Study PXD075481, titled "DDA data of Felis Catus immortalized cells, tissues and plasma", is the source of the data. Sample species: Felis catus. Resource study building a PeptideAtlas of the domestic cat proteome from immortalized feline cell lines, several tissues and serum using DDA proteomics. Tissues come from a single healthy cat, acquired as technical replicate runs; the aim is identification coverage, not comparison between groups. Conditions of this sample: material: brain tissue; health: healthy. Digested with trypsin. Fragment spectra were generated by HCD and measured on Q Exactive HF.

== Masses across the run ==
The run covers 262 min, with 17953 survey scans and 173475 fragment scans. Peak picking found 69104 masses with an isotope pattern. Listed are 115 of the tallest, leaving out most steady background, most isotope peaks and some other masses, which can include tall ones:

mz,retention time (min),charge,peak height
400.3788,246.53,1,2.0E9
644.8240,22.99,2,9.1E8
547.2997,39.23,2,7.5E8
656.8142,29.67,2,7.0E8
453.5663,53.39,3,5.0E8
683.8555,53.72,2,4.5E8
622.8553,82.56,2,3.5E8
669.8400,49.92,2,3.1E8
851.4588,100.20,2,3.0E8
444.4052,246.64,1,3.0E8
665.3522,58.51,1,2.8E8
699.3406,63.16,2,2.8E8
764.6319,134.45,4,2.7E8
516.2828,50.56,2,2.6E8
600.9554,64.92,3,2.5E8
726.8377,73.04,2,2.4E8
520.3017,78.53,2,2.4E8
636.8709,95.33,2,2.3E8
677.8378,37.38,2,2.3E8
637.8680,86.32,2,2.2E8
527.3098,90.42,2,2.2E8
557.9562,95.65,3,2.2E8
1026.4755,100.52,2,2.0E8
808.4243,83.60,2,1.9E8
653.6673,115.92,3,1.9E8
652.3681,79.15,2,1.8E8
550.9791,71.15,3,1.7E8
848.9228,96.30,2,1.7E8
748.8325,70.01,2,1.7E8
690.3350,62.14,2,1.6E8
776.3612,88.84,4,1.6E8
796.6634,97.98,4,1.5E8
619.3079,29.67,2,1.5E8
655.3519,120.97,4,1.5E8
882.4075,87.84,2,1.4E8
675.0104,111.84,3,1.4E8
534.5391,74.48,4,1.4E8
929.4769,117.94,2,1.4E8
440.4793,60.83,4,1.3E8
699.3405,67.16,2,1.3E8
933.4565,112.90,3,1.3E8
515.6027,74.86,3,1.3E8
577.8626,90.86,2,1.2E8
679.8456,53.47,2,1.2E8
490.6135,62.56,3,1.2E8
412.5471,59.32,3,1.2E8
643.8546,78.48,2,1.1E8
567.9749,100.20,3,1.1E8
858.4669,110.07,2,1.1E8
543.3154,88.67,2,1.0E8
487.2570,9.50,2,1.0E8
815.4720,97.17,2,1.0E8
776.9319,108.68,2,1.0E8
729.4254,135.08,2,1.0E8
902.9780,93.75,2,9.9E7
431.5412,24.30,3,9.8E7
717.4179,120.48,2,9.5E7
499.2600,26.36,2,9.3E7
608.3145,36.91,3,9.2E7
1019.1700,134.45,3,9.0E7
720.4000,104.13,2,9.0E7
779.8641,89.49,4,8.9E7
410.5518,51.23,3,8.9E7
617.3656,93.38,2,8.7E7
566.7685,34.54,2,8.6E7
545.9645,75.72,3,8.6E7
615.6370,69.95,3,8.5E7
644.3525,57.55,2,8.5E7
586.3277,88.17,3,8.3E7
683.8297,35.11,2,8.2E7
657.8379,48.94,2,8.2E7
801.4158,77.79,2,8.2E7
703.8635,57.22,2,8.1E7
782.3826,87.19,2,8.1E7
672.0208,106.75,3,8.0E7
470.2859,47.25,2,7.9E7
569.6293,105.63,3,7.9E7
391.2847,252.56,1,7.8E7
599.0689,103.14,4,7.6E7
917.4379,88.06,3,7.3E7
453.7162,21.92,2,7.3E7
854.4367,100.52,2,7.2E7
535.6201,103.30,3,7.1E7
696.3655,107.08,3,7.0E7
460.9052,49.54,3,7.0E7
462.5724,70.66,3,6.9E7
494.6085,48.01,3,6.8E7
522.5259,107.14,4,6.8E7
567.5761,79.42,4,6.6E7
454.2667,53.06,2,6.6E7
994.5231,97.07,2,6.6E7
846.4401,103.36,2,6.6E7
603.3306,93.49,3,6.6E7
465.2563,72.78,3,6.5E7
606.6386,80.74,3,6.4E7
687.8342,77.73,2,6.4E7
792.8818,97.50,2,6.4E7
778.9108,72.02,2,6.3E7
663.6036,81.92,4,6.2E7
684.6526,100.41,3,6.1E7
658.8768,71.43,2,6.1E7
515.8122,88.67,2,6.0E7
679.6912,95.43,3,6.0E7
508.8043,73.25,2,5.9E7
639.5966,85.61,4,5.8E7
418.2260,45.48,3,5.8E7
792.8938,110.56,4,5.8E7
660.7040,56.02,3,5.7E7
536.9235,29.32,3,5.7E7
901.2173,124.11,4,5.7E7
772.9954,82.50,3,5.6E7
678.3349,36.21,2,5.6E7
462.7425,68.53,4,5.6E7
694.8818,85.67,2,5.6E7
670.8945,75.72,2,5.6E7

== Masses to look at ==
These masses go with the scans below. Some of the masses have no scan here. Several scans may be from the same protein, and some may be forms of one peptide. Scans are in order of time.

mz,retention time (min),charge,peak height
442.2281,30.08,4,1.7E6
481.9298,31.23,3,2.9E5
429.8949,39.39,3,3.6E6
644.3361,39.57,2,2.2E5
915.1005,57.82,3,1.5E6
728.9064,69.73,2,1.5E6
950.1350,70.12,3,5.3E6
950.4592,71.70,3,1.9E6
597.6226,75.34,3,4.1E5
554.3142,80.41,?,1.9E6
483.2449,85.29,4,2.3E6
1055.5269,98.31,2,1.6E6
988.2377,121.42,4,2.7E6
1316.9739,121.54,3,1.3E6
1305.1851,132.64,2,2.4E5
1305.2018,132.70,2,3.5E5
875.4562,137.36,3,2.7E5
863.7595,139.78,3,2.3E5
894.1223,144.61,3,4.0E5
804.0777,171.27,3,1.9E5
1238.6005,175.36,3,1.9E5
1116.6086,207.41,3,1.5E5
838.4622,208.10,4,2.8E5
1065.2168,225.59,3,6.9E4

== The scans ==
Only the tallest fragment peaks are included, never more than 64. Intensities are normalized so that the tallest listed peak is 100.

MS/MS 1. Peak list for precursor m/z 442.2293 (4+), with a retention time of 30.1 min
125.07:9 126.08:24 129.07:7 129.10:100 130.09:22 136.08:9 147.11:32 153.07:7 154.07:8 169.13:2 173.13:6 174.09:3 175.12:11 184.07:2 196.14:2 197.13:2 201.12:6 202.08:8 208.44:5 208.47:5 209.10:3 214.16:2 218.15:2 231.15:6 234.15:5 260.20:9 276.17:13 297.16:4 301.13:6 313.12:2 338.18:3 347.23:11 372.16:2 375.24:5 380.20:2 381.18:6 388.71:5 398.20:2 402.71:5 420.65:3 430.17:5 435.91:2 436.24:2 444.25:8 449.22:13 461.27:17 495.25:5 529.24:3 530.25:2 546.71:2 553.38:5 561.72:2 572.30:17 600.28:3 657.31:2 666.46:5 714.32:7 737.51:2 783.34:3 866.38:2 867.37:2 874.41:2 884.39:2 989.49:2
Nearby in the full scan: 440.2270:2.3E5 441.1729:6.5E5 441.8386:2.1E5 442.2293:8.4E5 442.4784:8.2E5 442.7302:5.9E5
Top hit: FKVEYHAGGSTQNSIK
P(correct): 0.99
Source protein: Adenosine kinase (ADK, A0ABI8A0L7)
Peak labels: 129.10 y1-H2O, 147.11 y1, 130.09 y1-NH3, 572.30 y5-NH3, 461.27 y4, 276.17 b2, 347.23 y3, 260.20 y2, 136.08 immonium Y, 202.08 int(GGS), 444.25 y4-NH3, 375.24 b3, 402.71 b6^2, 495.25 b9^2, 430.17 int(EYH), 529.24 int(VEYH), 184.07 int(GGS-H2O), 530.25 b10-NH3^2, 989.49 b9

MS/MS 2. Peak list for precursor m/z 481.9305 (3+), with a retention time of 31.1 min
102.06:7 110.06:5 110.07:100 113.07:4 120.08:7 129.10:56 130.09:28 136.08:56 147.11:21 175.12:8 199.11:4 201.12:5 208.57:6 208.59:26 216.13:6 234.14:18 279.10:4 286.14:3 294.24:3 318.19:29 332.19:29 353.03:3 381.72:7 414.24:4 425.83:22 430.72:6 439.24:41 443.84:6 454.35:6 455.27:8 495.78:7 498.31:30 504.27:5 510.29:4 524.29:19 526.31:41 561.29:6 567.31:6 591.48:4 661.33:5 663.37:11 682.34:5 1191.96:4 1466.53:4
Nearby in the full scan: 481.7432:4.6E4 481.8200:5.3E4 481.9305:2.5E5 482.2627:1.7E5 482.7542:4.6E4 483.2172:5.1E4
Top hit: RALNAHVDLGYSK
P(correct): 0.99
Source protein: NIPSNAP domain-containing protein (NIPSNAP3B, A0ABI7WQD2)
Peak labels: 110.07 immonium H, 129.10 y1-H2O, 136.08 immonium Y, 439.24 b8^2, 526.31 b5, 498.31 a5, 332.19 b6^2, 130.09 y1-NH3, 147.11 y1, 524.29 b10^2, 234.14 y2, 663.37 b6, 455.27 b4, 381.72 b7^2, 495.78 b9^2, 216.13 y2-H2O, 567.31 y5, 430.72 b8-NH3^2, 682.34 y6, 199.11 y3^2, 286.14 int(DLG)

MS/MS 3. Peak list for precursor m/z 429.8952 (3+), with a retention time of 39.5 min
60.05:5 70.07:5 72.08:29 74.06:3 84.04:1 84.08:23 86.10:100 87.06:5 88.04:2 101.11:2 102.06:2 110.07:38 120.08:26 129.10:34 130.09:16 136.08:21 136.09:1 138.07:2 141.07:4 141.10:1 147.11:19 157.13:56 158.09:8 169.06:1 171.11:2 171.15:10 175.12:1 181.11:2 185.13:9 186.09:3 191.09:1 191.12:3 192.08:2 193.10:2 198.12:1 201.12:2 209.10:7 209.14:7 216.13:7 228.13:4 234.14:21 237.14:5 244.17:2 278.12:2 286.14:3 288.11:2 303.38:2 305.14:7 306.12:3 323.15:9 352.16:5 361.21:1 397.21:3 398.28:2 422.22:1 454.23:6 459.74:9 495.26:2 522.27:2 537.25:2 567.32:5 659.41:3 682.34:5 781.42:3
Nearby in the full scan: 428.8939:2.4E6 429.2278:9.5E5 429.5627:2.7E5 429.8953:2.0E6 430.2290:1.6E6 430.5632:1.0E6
Relative to scan 2, the neutral mass is about 156.11 Da lighter. The peaks in common include scan 2's y1, y2, y5 and y6.
Top hit: ALNAHVDLGYSK
P(correct): 0.99
Source protein: NIPSNAP domain-containing protein (NIPSNAP3B, A0ABI7WQD2)
Peak labels: 86.10 immonium L/I, 157.13 a2, 110.07 immonium H, 129.10 y1-H2O, 72.08 immonium V, 84.08 immonium K-NH3, 136.08 immonium Y, 234.14 y2, 147.11 y1, 130.09 y1-NH3, 185.13 b2, 323.15 int(NAH), 459.74 y8^2, 158.09 int(NA-CO), 209.10 int(AH), 216.13 y2-H2O, 209.14 int(HV-CO), 454.23 y4, 567.32 y5, 237.14 int(HV), 682.34 y6, 60.05 immonium S, 87.06 immonium N, 352.16 int(HVD), 228.13 int(LN), 74.06 y1^2, 781.42 y7, 286.14 int(DLG), 397.21 y3, 186.09 int(NA), 181.11 int(AH-CO), 88.04 immonium D, 101.11 immonium K, 171.11 int(LG), 495.26 y9^2, 422.22 int(NAHV)

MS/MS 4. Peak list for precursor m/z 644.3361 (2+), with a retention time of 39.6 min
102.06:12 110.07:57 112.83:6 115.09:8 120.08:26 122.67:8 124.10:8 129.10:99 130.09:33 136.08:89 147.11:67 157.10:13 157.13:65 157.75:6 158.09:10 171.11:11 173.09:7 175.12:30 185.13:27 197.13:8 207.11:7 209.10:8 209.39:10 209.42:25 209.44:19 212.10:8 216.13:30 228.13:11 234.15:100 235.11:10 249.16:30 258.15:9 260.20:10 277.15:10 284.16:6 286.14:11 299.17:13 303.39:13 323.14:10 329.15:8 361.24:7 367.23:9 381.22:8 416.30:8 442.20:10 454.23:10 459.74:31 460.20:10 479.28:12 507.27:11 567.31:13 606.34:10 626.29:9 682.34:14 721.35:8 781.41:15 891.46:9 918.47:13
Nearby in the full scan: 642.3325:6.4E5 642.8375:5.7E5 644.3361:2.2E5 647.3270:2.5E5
The same neutral mass as scan 3, in a different charge state and at about the same time. Shared peaks include that scan's b2, y1, y2, y4, y5, y6, y7 and y8^2.
Top hit: ALNAHVDLGYSK
P(correct): 0.99
Source protein: NIPSNAP domain-containing protein (NIPSNAP3B, A0ABI7WQD2)
Peak labels: 234.15 y2, 129.10 y1-H2O, 136.08 immonium Y, 147.11 y1, 157.13 a2, 110.07 immonium H, 130.09 y1-NH3, 459.74 y8^2, 216.13 y2-H2O, 185.13 b2, 781.41 y7, 682.34 y6, 918.47 y8, 567.31 y5, 299.17 b3, 228.13 int(LN), 507.27 b5, 171.11 int(LG), 286.14 int(DLG), 323.14 int(NAH), 454.23 y4, 606.34 b6, 891.46 b9, 209.10 int(AH), 721.35 b7

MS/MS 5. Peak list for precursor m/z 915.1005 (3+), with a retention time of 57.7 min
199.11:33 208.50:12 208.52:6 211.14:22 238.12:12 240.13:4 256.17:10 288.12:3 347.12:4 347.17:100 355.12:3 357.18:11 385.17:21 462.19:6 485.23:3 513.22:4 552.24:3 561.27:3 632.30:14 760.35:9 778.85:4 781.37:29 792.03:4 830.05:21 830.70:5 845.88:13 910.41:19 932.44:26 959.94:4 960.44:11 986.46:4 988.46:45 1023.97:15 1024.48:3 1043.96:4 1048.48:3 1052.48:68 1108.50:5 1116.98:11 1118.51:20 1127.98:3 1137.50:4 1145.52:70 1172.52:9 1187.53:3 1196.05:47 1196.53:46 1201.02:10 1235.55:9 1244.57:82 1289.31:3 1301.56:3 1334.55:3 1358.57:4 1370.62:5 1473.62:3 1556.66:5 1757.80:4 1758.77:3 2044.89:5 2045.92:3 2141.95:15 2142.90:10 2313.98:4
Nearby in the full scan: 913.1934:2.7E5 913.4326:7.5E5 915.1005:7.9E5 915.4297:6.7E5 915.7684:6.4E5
Top hit: AALPTGEGAGVEEARTDADTAQAVDGDR
P(correct): 0.99
Source protein: Amphiphysin (AMPH, A0ABI7X3D8)
Peak labels: 347.17 y3, 1244.57 y25^2, 1145.52 y23^2, 1052.48 y21^2, 1196.05 y24^2, 988.46 y19^2, 199.11 int(PT), 781.37 y15^2, 932.44 y9, 211.14 int(LP), 385.17 int(PTGE), 1118.51 y11, 910.41 y17^2, 1023.97 y20^2, 632.30 y6, 845.88 y16^2, 1116.98 y22^2, 357.18 int(AGVE), 256.17 b3, 760.35 y7, 1235.55 y25-H2O^2, 462.19 y4, 1108.50 y22-NH3^2, 959.94 y18^2, 1043.96 y21-NH3^2, 288.12 int(TGE), 1187.53 y24-NH3^2, 561.27 y5

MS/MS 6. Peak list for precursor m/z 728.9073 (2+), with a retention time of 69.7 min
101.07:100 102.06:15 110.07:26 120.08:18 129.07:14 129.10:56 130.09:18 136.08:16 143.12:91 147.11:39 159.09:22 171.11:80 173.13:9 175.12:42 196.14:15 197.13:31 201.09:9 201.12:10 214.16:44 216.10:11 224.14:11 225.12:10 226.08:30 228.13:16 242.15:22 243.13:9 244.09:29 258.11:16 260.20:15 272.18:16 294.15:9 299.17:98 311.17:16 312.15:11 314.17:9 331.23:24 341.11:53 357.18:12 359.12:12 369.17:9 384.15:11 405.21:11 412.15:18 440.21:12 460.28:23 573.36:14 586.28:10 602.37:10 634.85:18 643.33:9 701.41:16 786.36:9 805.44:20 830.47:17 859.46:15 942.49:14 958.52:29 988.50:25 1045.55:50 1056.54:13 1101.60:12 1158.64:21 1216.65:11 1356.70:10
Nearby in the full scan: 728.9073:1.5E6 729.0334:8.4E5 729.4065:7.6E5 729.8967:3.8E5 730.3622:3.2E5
Top hit: AVQLSGAEQLEALK
P(correct): 0.99
Source protein: COP9 signalosome complex subunit 4 (COPS4, A0ABI7Y5P5)
Peak labels: 101.07 immonium Q, 299.17 b3, 143.12 a2, 171.11 b2, 129.10 y1-H2O, 1045.55 y10, 147.11 y1, 958.52 y9, 331.23 y3, 460.28 y4, 1158.64 y11, 130.09 y1-NH3, 634.85 y12-H2O^2, 830.47 y7, 258.11 int(GAE), 260.20 y2, 102.06 immonium E, 573.36 y5, 216.10 int(SGA), 314.17 int(LEA)
Looks chimeric with: ENLLEEQGSIAVR (2+), giving 175.12 y1, 244.09 b2, 357.18 b3, 602.37 y6, 859.46 y8, 988.50 y9

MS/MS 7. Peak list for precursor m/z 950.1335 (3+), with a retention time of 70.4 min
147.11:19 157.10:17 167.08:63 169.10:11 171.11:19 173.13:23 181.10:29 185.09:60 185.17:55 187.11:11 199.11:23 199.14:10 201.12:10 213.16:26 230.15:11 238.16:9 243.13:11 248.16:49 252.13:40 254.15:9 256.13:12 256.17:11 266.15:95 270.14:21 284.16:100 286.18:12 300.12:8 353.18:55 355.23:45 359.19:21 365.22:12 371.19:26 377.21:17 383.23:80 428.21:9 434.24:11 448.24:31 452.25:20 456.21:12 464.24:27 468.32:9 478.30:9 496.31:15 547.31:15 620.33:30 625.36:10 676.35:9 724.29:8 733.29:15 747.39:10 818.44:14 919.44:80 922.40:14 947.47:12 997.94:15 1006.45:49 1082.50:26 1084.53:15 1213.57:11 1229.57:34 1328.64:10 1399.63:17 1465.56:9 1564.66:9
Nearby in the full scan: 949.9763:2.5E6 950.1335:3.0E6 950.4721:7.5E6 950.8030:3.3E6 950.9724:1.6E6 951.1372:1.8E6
Top hit: VIPSVVIEPASNNEGEEHEAAEVAETK
P(correct): 0.99
Source protein: Amphiphysin (AMPH, A0ABI7X3D8)
Peak labels: 284.16 int(PSV), 266.15 int(PSV-H2O), 383.23 int(PSVV), 185.17 a2, 1006.45 y19^2, 248.16 y2, 448.24 y4, 371.19 int(AAEV), 213.16 b2, 359.19 y3-H2O, 147.11 y1, 1399.63 y13, 377.21 y3, 1084.53 y10, 997.94 y19-NH3^2, 496.31 b5, 547.31 y5, 922.40 y17^2, 256.13 int(PAS), 947.47 y9, 286.18 int(SVV), 230.15 y2-H2O, 1213.57 y11, 625.36 int(PSVVIE), 747.39 y7, 478.30 b5-H2O, 676.35 y6, 468.32 a5
Looks chimeric with: SIPTATVFYPSDGVSTEK (2+), giving 201.12 b2, 464.24 y4, 620.33 y6, 919.44 y9, 1082.50 y10, 1229.57 y11, 1328.64 y12

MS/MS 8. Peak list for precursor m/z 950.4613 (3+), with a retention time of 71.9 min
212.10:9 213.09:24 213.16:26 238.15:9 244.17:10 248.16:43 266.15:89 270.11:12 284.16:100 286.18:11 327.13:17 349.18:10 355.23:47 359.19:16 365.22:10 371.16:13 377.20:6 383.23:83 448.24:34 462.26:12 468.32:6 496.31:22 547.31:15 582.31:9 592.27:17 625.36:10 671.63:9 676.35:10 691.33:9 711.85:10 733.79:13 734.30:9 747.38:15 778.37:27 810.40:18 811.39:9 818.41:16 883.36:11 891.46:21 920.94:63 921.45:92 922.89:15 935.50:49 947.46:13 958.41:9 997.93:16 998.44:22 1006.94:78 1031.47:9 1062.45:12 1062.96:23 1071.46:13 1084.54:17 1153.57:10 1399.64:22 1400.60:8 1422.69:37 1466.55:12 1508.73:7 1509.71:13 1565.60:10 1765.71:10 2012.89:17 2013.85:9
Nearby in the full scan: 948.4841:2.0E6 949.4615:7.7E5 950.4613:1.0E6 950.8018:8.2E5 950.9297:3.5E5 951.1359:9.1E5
Top hit: VIPSVVIEPASN(deam)NEGEEHEAAEVAETK
P(correct): 0.50
Lower-ranked matches: VIPSVVIEPASNN(deam)EGEEHEAAEVAETK [0.45]
Too few site-determining ions to place the modification firmly.
Source protein: Amphiphysin (AMPH, A0ABI7X3D8)
Peak labels for the leading candidate: 284.16 int(PSV), 266.15 int(PSV-H2O), 383.23 int(PSVV), 1006.94 y19^2, 248.16 y2, 448.24 y4, 213.16 b2, 1062.96 y20-NH3^2, 1399.64 y13, 496.31 b5, 998.44 y19-NH3^2, 1084.54 y10, 2012.89 y19, 997.93 y19-H2O^2, 818.41 y8, 359.19 y3-H2O, 547.31 y5, 922.89 y17^2, 747.38 y7, 1071.46 y20^2, 947.46 y9, 371.16 int(PASN(deam)), 1062.45 y20-H2O^2, 286.18 int(SVV), 676.35 y6, 625.36 int(PSVVIE), 958.41 y18^2, 468.32 a5, 377.20 y3

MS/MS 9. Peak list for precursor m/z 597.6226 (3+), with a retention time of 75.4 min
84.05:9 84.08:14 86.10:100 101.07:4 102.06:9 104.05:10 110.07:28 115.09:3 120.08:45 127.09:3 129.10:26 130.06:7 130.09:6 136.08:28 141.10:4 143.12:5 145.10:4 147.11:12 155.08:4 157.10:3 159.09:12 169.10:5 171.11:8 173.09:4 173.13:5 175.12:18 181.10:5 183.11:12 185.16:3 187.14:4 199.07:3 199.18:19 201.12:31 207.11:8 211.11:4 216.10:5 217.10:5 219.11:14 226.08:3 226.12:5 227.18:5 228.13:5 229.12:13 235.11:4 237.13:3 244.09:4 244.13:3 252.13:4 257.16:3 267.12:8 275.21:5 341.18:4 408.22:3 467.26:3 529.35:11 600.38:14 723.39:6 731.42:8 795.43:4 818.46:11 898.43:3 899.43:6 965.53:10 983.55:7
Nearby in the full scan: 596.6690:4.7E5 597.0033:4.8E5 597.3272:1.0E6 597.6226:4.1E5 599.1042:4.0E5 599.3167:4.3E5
Top hit: TAHSELVGSWSVEFGGK
P(correct): 0.60
Source protein: NIPSNAP domain-containing protein (NIPSNAP3B, A0ABI7WQD2), if the peptide is right
Peak labels: 86.10 immonium L/I, 120.08 immonium F, 110.07 immonium H, 129.10 y1-H2O, 84.08 immonium K-NH3, 159.09 immonium W, 147.11 y1, 84.05 immonium E-H2O, 102.06 immonium E, 130.09 y1-NH3, 145.10 a2, 155.08 b2-H2O, 173.09 b2, 408.22 y4, 244.13 y3-NH3
Looks chimeric with: EVFSMAGVVVR (2+), giving 175.12 y1, 229.12 b2, 529.35 y5, 600.38 y6, 731.42 y7, 818.46 y8, 965.53 y9

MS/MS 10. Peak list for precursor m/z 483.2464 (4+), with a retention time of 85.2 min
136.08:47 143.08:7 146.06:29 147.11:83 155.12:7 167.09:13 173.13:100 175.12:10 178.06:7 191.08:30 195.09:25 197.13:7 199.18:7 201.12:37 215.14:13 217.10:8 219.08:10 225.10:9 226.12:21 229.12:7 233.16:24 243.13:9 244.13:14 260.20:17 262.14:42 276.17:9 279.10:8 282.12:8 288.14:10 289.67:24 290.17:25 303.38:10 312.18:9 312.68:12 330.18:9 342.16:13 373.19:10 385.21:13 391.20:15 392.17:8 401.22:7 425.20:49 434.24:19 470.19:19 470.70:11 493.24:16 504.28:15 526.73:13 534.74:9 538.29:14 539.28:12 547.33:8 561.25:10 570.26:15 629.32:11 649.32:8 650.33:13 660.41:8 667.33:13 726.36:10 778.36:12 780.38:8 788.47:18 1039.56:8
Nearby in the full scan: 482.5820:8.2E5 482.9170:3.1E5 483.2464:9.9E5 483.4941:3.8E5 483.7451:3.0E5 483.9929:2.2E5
Top hit: MSIFGHSMGGHGALICALK
P(correct): 0.99
Source protein: S-formylglutathione hydrolase (ESD, A0ABI7ZFB1)
Peak labels: 147.11 y1, 191.08 a2, 434.24 y4, 788.47 y8, 260.20 y2, 342.16 int(FGH), 629.32 y13^2, 288.14 int(ICA), 219.08 b2, 726.36 y15^2, 330.18 int(LIC), 547.33 y5, 1039.56 y11, 660.41 y6, 282.12 int(GHS), 401.22 int(ALIC)

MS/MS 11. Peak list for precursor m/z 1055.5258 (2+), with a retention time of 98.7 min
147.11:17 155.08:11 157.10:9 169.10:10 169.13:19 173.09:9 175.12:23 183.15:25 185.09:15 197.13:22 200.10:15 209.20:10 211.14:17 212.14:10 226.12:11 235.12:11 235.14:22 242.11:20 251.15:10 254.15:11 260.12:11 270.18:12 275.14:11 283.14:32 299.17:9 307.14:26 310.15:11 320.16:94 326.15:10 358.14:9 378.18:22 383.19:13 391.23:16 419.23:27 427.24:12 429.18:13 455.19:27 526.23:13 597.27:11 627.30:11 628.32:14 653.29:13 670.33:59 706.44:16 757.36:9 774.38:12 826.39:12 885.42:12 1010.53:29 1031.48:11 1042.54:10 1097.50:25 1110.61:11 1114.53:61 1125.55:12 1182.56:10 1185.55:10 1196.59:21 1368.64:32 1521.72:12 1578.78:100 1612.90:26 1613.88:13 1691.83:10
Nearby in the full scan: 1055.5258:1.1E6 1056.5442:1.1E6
Top hit: GVYVLPIGDADAAAAVTTSYR
P(correct): 0.90
Source protein: MAP6 domain containing 1 (MAP6D1, A0ABI7XU45)
Peak labels: 1578.78 y16, 320.16 b3, 1368.64 y14, 1010.53 y10, 419.23 b4, 175.12 y1, 1196.59 y12, 391.23 a4, 383.19 int(PIGD), 1125.55 y11, 627.30 y5, 1691.83 y17, 157.10 b2

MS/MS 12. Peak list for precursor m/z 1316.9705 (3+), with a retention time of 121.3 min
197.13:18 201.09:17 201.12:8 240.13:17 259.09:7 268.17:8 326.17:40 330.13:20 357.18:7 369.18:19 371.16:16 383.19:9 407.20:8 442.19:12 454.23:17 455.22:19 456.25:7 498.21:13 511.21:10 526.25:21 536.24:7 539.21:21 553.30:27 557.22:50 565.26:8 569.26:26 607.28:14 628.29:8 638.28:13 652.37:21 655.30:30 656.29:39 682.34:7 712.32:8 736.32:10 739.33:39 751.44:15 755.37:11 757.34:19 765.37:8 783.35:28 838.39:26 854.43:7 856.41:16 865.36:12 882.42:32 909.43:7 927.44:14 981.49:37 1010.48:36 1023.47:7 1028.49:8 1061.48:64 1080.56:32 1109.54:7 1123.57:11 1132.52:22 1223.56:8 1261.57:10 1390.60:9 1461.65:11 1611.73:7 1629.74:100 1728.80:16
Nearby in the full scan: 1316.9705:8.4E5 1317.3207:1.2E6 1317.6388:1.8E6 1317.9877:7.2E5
Top hit: AEEPVEGAVVVPGTDADVTVATLVPAAEEAPVEEAEMEK
P(correct): 0.99
Source protein: Amphiphysin (AMPH, A0ABI7X3D8)
Peak labels: 1629.74 y15, 1061.48 y9, 557.22 int(PGTDAD), 326.17 int(EPV), 981.49 b10, 1080.56 b11, 882.42 b9, 655.30 b6, 783.35 b8, 553.30 int(PVEGAV), 569.26 int(PAAEEA), 1132.52 y10, 526.25 b5, 330.13 b3, 369.18 int(PAAE), 455.22 int(EEPV), 197.13 int(PV), 240.13 int(PAA), 454.23 int(PVEGA), 201.09 b2, 371.16 int(PGTD), 1728.80 y16, 607.28 y5, 442.19 int(PGTDA), 865.36 y7, 1461.65 y13, 1261.57 y11, 736.32 y6, 383.19 int(PVEG), 1390.60 y12, 407.20 y3, 201.12 int(VT), 712.32 b7, 268.17 int(VPA), 1611.73 y15-H2O, 536.24 y4, 357.18 int(VEGA), 854.43 a9, 259.09 int(EE)

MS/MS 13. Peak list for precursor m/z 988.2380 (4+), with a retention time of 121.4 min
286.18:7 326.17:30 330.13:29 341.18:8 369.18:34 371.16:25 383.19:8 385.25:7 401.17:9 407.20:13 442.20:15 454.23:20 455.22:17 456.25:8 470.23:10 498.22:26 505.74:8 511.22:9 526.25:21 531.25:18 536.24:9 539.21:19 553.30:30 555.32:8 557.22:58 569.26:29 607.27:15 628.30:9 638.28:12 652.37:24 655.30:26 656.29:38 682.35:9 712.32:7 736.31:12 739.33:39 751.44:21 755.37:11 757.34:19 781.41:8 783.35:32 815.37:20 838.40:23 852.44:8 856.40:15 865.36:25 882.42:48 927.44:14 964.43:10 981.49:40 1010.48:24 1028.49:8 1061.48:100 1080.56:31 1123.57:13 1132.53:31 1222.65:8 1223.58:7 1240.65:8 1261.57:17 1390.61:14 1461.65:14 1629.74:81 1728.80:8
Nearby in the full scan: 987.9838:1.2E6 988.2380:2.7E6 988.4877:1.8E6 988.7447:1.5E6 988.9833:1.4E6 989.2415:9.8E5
Top hit: AEEPVEGAVVVPGTDADVTVATLVPAAEEAPVEEAEMEK as its M+1 isotope
P(correct): 0.99
Source protein: Amphiphysin (AMPH, A0ABI7X3D8)
Peak labels: 1061.48 y9, 1629.74 y15, 557.22 int(PGTDAD), 882.42 b9, 981.49 b10, 656.29 b6 iso1, 369.18 int(PAAE), 783.35 b8, 1132.53 y10, 1080.56 b11, 326.17 int(EPV), 553.30 int(PVEGAV), 569.26 int(PAAEEA), 330.13 b3, 655.30 b6, 498.22 int(PAAEE), 371.16 int(PGTD), 865.36 y7, 526.25 b5, 454.23 int(PVEGA), 815.37 y15^2, 531.25 y9^2, 1261.57 y11, 455.22 int(EEPV), 442.20 int(PGTDA), 607.27 y5, 1390.61 y12, 1461.65 y13, 407.20 y3, 736.31 y6, 964.43 y8, 536.24 y4, 401.17 int(DADV), 383.19 int(PVEG), 1728.80 y16, 286.18 int(ATL), 712.32 b7, 385.25 int(VATL)

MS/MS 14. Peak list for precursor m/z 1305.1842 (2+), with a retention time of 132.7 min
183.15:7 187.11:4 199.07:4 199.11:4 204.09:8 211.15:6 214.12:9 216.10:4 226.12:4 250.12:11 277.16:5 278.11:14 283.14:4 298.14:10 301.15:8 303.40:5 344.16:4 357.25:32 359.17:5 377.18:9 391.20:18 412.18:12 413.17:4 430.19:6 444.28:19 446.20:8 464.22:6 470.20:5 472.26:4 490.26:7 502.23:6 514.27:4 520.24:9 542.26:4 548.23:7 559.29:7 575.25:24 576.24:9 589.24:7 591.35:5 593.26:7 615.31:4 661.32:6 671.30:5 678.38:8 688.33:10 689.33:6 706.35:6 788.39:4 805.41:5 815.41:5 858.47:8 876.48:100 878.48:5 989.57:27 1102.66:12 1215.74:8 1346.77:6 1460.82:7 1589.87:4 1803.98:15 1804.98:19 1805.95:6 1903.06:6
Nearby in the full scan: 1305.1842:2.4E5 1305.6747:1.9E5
Top hit: ESVNYLVSQQNMLLLPTSFSPLK as its M+1 isotope
P(correct): 0.65
Lower-ranked matches: ESVNYLVSQQ(deam)NMLLLPTSFSPLK [0.30]
The extra dalton could be deamidation or an isotope peak.
Source protein: NIPSNAP domain-containing protein (NIPSNAP3B, A0ABI7WQD2)
Peak labels for the leading candidate: 876.48 y8, 357.25 y3, 989.57 y9, 575.25 b5-H2O, 1804.98 y16 iso1, 444.28 y4, 391.20 int(NYL), 1803.98 y16, 278.11 int(NY), 1102.66 y10, 412.18 b4-H2O, 250.12 int(NY-CO), 298.14 b3-H2O, 688.33 b6-H2O, 576.24 b5-NH3, 214.12 int(VN), 520.24 int(PTSFS), 377.18 int(VNY), 678.38 y6, 858.47 y8-H2O, 1215.74 y11, 301.15 int(SVN), 1460.82 y13, 490.26 int(VNYL), 183.15 int(LP-CO), 593.26 b5, 1903.06 y17, 689.33 b6-NH3, 211.15 int(LP), 464.22 int(SVNY), 430.19 b4, 706.35 b6, 1346.77 y12, 277.16 int(YL), 359.17 int(NML), 591.35 y5, 805.41 b7, 283.14 int(SVN-H2O), 199.07 b2-H2O, 788.39 b7-NH3, 413.17 b4-NH3, 216.10 int(SQ), 472.26 int(NMLL), 187.11 int(SV), 199.11 int(PT), 344.16 int(SQQ)

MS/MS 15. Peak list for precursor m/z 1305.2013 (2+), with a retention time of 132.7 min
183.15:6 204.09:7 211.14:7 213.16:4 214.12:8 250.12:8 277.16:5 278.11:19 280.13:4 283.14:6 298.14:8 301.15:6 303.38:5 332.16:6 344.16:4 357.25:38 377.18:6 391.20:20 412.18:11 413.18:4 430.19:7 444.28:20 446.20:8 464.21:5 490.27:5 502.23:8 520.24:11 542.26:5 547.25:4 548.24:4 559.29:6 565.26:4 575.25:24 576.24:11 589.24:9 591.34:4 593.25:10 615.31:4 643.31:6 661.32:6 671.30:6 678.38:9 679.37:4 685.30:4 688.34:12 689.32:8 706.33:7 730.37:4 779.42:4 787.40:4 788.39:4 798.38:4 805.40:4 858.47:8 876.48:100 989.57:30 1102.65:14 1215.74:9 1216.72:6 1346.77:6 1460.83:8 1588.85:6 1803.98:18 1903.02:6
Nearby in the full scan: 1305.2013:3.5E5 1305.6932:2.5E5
Top hit: ESVNYLVSQQNMLLLPTSFSPLK as its M+1 isotope
P(correct): 0.99
Source protein: NIPSNAP domain-containing protein (NIPSNAP3B, A0ABI7WQD2)
Peak labels: 876.48 y8, 357.25 y3, 989.57 y9, 575.25 b5-H2O, 391.20 int(NYL), 444.28 y4, 278.11 int(NY), 1803.98 y16, 1102.65 y10, 688.34 b6-H2O, 520.24 int(PTSFS), 412.18 b4-H2O, 593.25 b5, 1215.74 y11, 678.38 y6, 250.12 int(NY-CO), 1460.83 y13, 298.14 b3-H2O, 858.47 y8-H2O, 689.32 b6-NH3, 214.12 int(VN), 211.14 int(LP), 430.19 b4, 706.33 b6, 1903.02 y17, 301.15 int(SVN), 1346.77 y12, 1588.85 y14, 377.18 int(VNY), 332.16 int(FSP), 183.15 int(LP-CO), 283.14 int(SVN-H2O), 464.21 int(SVNY), 490.27 int(VNYL), 277.16 int(YL), 779.42 y7, 565.26 a5, 787.40 b7-H2O, 788.39 b7-NH3, 805.40 b7, 213.16 int(LV), 591.34 y5, 344.16 int(SQQ)

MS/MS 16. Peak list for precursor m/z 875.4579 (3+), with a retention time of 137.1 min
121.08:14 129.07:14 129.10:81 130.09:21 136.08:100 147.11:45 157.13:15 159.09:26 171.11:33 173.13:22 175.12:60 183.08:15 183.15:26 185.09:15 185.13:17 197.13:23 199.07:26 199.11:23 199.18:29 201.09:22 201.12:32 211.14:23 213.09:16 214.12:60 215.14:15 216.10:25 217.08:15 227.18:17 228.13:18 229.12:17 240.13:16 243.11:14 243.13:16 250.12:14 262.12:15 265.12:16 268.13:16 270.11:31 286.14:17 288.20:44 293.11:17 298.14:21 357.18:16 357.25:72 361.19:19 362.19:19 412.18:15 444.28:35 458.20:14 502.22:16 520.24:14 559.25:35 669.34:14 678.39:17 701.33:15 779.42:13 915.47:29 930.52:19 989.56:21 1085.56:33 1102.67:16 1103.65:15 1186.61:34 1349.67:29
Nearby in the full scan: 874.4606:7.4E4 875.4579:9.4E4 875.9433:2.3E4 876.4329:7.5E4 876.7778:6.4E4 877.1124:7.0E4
Top hit: ESVNYLVSQQNM(ox)LLLPTSFSPLK
P(correct): 0.90
Source protein: NIPSNAP domain-containing protein (NIPSNAP3B, A0ABI7WQD2)
Peak labels: 136.08 immonium Y, 129.10 y1-H2O, 357.25 y3, 147.11 y1, 444.28 y4, 199.07 b2-H2O, 989.56 y9, 130.09 y1-NH3, 298.14 b3-H2O, 678.39 y6, 286.14 int(PTS), 268.13 int(PTS-H2O), 1102.67 y10, 217.08 b2, 412.18 b4-H2O, 458.20 int(SQQN), 520.24 int(PTSFS), 779.42 y7

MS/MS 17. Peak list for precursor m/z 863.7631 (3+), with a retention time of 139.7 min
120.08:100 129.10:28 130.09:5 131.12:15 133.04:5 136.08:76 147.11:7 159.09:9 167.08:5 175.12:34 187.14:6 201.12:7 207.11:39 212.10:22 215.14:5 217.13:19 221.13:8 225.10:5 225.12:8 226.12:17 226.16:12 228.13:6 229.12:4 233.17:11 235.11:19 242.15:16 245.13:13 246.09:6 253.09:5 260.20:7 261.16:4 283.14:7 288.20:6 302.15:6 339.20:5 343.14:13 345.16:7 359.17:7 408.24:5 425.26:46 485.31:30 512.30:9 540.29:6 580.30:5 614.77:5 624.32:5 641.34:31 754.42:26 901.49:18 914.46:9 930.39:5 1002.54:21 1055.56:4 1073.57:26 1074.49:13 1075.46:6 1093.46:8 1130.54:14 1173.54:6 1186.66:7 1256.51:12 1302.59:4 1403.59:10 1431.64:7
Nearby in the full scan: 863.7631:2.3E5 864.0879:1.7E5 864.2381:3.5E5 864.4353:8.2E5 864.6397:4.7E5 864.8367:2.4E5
Top hit: LQEGYDHSYYFIATFITDHIR
P(correct): 0.99
Source protein: S-formylglutathione hydrolase (ESD, A0ABI7ZFB1)
Peak labels: 120.08 immonium F, 136.08 immonium Y, 425.26 y3, 175.12 y1, 641.34 y5, 754.42 y6, 1073.57 y9, 1002.54 y8, 901.49 y7, 242.15 b2, 1074.49 b18-NH3^2, 1256.51 b10, 233.17 int(FI-CO), 1403.59 b11, 1093.46 b9, 225.12 b2-NH3, 1186.66 y10, 187.14 int(IT-CO), 288.20 y2, 540.29 y4, 1075.46 b9-H2O, 930.39 b8, 215.14 int(IT), 408.24 y3-NH3, 253.09 int(DH), 225.10 int(HS), 261.16 int(FI), 1055.56 y9-H2O

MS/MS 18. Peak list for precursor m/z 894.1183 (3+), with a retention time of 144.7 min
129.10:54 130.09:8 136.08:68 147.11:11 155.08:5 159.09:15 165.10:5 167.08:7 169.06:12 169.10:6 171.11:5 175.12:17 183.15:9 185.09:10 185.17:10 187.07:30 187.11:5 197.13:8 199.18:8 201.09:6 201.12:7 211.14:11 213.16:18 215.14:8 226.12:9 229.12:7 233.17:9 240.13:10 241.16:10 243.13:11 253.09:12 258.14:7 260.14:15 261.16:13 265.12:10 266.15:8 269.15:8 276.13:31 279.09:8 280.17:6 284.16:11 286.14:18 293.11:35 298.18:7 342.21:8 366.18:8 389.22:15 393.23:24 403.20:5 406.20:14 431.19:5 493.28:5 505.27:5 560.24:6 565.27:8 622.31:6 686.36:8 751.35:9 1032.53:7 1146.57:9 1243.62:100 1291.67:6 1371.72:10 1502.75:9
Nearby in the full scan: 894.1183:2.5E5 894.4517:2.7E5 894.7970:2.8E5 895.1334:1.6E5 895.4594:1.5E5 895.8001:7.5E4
Top hit: EGVYELVIFQMKPGGPALWGDAFR
P(correct): 0.90
Source protein: NIPSNAP domain-containing protein (NIPSNAP3B, A0ABI7WQD2)
Peak labels: 1243.62 y12, 136.08 immonium Y, 293.11 int(YE), 276.13 int(FQ), 187.07 b2, 393.23 y3, 286.14 b3, 213.16 int(LV), 175.12 y1, 389.22 int(IFQ), 159.09 immonium W, 260.14 int(MK), 406.20 int(YEL), 261.16 int(IF), 169.06 b2-H2O, 243.13 int(EL), 185.17 int(LV-CO), 265.12 int(YE-CO), 1371.72 y13, 1502.75 y14, 751.35 y6, 1146.57 y11, 226.12 int(GPA), 233.17 int(IF-CO), 686.36 y13^2, 215.14 int(EL-CO), 565.27 y5, 342.21 int(ELV), 258.14 a3, 1032.53 y9, 622.31 y12^2, 560.24 b5-H2O, 169.10 int(PA), 431.19 b4-H2O, 155.08 int(PG), 493.28 int(PGGPAL), 505.27 int(VYEL)

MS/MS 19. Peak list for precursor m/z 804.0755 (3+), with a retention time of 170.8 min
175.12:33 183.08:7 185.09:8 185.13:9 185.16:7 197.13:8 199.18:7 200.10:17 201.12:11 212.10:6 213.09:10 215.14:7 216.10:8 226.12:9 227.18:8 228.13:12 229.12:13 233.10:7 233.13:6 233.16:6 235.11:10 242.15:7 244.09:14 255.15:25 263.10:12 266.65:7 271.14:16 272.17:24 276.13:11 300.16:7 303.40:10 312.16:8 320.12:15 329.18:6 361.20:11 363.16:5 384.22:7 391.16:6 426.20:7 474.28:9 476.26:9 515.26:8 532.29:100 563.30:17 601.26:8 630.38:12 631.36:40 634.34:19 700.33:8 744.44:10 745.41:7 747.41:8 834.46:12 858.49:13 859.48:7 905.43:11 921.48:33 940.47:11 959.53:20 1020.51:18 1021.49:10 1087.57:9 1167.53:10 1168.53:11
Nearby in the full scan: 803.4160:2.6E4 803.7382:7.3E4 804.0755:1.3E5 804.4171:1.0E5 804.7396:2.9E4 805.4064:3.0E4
Top hit: GSEKPLEQAFATMVSSLASGMIR
P(correct): 0.90
Source protein: Phosphatidylinositol-3-phosphatase SAC1 (SACM1L, A0ABI8ALI2)
Peak labels: 921.48 y9, 175.12 y1, 634.34 y6, 563.30 y5, 834.46 y8, 940.47 b9, 476.26 y4, 747.41 y7
Looks chimeric with: FDGALNVDLTEFQTNLVPYPR (3+), giving 263.10 b2, 272.17 y2, 320.12 b3, 391.16 b4, 532.29 y4, 631.36 y5, 744.44 y6, 858.49 y7, 959.53 y8

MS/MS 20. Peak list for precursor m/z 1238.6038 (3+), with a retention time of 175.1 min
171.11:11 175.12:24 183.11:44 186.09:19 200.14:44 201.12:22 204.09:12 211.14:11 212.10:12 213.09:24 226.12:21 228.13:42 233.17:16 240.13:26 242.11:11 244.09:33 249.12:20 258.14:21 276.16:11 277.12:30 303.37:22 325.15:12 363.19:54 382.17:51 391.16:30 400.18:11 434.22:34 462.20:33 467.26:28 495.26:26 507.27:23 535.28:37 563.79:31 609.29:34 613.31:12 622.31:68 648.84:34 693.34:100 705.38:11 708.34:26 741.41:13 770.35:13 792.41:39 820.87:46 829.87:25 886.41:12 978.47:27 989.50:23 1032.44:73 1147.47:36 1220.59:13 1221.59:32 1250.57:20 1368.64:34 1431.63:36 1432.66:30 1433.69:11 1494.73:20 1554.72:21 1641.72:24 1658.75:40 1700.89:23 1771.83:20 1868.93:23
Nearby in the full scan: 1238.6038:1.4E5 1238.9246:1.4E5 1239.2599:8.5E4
Top hit: QVNGIDPNRDSAEFDLLFENAFDQWVASTASEK
P(correct): 0.90
Source protein: Syntaxin binding protein 6 (STXBP6, A0ABI7YBP0)
Peak labels: 693.34 y7, 622.31 y6, 363.19 y3, 382.17 b4-NH3, 820.87 b15-H2O^2, 200.14 a2, 228.13 b2, 1658.75 b15, 792.41 y8, 535.28 y5, 1368.64 y12, 609.29 b6-H2O, 434.22 y4, 244.09 int(EN), 462.20 int(FENA), 1221.59 y11, 391.16 int(FEN), 277.12 int(EF), 978.47 y9, 495.26 b5-NH3, 829.87 b15^2, 213.09 int(DP), 1641.72 b15-NH3, 258.14 y2-H2O, 249.12 int(EF-CO), 1250.57 b12-NH3, 1771.83 b16, 186.09 int(NA), 325.15 b3-NH3, 212.10 int(PN), 886.41 b16^2, 276.16 y2, 400.18 int(NGID), 171.11 int(GI)

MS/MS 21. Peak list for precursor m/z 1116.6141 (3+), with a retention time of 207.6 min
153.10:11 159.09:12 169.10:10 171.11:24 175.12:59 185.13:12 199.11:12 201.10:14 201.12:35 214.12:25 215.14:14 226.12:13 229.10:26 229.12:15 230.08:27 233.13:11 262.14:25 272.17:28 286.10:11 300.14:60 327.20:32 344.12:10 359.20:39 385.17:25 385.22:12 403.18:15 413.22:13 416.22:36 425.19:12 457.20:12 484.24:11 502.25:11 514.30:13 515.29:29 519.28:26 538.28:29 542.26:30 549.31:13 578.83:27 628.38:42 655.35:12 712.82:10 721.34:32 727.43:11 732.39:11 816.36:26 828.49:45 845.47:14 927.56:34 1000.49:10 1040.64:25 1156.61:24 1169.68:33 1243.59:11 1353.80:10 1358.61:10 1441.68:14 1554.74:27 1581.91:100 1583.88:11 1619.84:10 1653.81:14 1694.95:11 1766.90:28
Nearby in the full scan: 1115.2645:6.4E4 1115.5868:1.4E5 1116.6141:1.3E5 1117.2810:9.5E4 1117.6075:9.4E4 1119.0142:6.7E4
Top hit: VNLIGEHTDYNQGLVLPMALELVTVLVGSPR
P(correct): 0.99
Source protein: Galactokinase 1 (GALK1, A0ABI8ADP9)
Peak labels: 1581.91 y15, 300.14 int(PMA), 175.12 y1, 828.49 y8, 628.38 y6, 359.20 y3, 416.22 y4, 201.12 int(VT), 927.56 y9, 1169.68 y11, 721.34 b13^2, 327.20 b3, 542.26 int(PMALE), 515.29 y5, 1766.90 b16, 272.17 y2, 1554.74 b14, 229.10 int(PM), 1040.64 y10, 214.12 b2, 171.11 int(IG), 1653.81 b15, 201.10 int(PM-CO), 1441.68 b13, 413.22 int(LPMA), 185.13 int(AL), 1694.95 y16, 727.43 y7, 1353.80 y13, 712.82 b13-NH3^2

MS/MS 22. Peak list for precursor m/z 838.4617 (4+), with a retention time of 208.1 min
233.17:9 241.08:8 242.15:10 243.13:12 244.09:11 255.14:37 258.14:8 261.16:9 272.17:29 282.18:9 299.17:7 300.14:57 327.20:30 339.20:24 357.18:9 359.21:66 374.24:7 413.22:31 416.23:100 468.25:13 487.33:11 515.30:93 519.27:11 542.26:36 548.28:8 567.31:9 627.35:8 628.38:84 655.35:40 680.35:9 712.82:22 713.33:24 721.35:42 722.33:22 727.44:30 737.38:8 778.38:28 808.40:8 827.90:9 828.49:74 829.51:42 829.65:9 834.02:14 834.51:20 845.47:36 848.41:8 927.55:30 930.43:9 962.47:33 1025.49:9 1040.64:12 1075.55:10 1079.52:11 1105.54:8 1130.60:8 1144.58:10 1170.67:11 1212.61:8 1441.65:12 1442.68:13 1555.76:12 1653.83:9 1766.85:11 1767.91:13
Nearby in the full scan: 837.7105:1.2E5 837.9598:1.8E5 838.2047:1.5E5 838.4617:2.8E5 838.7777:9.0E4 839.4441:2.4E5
Top hit: VNLIGEHTDYNQGLVLPMALELVTVLVGSPR as its M+3 isotope
P(correct): 0.45
Lower-ranked matches: VNLIGEHTDYN(deam)QGLVLPMALELVTVLVGSPR as its M+2 isotope [0.30]; VNLIGEHTDYNQ(deam)GLVLPMALELVTVLVGSPR as its M+2 isotope [0.05]
The extra dalton could be deamidation or an isotope peak.
Source protein: Galactokinase 1 (GALK1, A0ABI8ADP9)
Peak labels for the leading candidate: 416.23 y4, 515.30 y5, 628.38 y6, 828.49 y8, 359.21 y3, 300.14 int(PMA), 721.35 b13^2, 655.35 int(PMALEL), 255.14 y2-NH3, 542.26 int(PMALE), 962.47 b9-NH3, 413.22 int(LPMA), 927.55 y9, 727.44 y7, 327.20 b3, 272.17 y2, 712.82 b13-NH3^2, 243.13 int(LE), 1040.64 y10, 1441.65 b13, 1653.83 b15, 299.17 int(QGL)

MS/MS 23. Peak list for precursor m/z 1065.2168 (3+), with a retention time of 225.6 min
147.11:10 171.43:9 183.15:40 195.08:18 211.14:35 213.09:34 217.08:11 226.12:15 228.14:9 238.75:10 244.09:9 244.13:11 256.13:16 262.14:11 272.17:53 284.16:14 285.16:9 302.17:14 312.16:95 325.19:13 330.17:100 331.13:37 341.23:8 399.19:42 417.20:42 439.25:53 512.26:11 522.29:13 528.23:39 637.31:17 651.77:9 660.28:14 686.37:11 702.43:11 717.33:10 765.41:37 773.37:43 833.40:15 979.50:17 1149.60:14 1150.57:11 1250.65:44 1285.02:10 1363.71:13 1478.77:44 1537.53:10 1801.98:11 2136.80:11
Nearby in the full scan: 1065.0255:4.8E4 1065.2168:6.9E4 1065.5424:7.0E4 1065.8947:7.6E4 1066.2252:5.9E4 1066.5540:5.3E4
Top hit: (ac)-TSVSENILFGMGNPLLDITAVVDKDFLDK
P(correct): 0.99
Source protein: Adenosine kinase (ADK, A0ABI8A0L7)
Peak labels: 330.17 b3, 312.16 b3-H2O, 439.25 int(PLLD), 1478.77 y13, 1250.65 y11, 773.37 b7, 399.19 b4-H2O, 417.20 b4, 183.15 int(PL-CO), 528.23 b5-H2O, 331.13 int(SEN), 765.41 y6, 211.14 int(PL), 213.09 b2-H2O, 979.50 y8, 637.31 y5, 1149.60 y10, 302.17 a3, 660.28 b6, 522.29 y4, 325.19 int(NPL), 1801.98 y16, 244.13 y2-H2O, 262.14 y2, 217.08 int(SE), 147.11 y1, 244.09 int(EN)

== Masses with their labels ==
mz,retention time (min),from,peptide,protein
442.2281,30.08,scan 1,FKVEYHAGGSTQNSIK,ADK
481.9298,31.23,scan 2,RALNAHVDLGYSK,NIPSNAP3B
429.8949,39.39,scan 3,ALNAHVDLGYSK,NIPSNAP3B
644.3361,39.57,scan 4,ALNAHVDLGYSK,NIPSNAP3B
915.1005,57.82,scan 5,AALPTGEGAGVEEARTDADTAQAVDGDR,AMPH
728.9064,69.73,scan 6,AVQLSGAEQLEALK,COPS4
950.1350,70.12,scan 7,VIPSVVIEPASNNEGEEHEAAEVAETK,AMPH
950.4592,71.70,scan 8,VIPSVVIEPASN(deam)NEGEEHEAAEVAETK (site uncertain),AMPH
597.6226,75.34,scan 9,TAHSELVGSWSVEFGGK (uncertain),"NIPSNAP3B, if the peptide is right"
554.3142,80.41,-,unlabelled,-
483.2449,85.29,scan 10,MSIFGHSMGGHGALICALK,ESD
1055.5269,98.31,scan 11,GVYVLPIGDADAAAAVTTSYR,MAP6D1
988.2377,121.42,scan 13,AEEPVEGAVVVPGTDADVTVATLVPAAEEAPVEEAEMEK as its M+1 isotope,AMPH
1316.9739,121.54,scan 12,AEEPVEGAVVVPGTDADVTVATLVPAAEEAPVEEAEMEK,AMPH
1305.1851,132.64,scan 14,ESVNYLVSQQNMLLLPTSFSPLK as its M+1 isotope (uncertain),NIPSNAP3B
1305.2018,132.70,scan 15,ESVNYLVSQQNMLLLPTSFSPLK as its M+1 isotope,NIPSNAP3B
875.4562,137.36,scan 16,ESVNYLVSQQNM(ox)LLLPTSFSPLK,NIPSNAP3B
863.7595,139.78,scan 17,LQEGYDHSYYFIATFITDHIR,ESD
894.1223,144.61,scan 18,EGVYELVIFQMKPGGPALWGDAFR,NIPSNAP3B
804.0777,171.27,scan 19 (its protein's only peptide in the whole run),GSEKPLEQAFATMVSSLASGMIR,SACM1L (rests on one peptide)
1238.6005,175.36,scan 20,QVNGIDPNRDSAEFDLLFENAFDQWVASTASEK,STXBP6
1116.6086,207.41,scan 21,VNLIGEHTDYNQGLVLPMALELVTVLVGSPR,GALK1
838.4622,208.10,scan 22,VNLIGEHTDYNQGLVLPMALELVTVLVGSPR as its M+3 isotope (uncertain),GALK1
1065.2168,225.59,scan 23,(ac)-TSVSENILFGMGNPLLDITAVVDKDFLDK,ADK

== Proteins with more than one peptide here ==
- Scans 1 and 23: 2 peptides of Adenosine kinase (ADK, A0ABI8A0L7). These scans cover residues 2-30 and 56-71 of its 345 residues.
- Scans 2, 3, 4, 14, 15, 16 and 18: 4 peptides of NIPSNAP domain-containing protein (NIPSNAP3B, A0ABI7WQD2). These scans cover residues 142-178 and 224-246 of its 246 residues. Scan 9 may belong here too.
- Scans 5, 7, 8, 12 and 13: 3 peptides of Amphiphysin (AMPH, A0ABI7X3D8). These scans cover residues 1034-1100 and 1115-1141 of its 1258 residues.
- Scans 10 and 17: 2 peptides of S-formylglutathione hydrolase (ESD, A0ABI7ZFB1). These scans cover residues 143-161 and 254-274 of its 282 residues.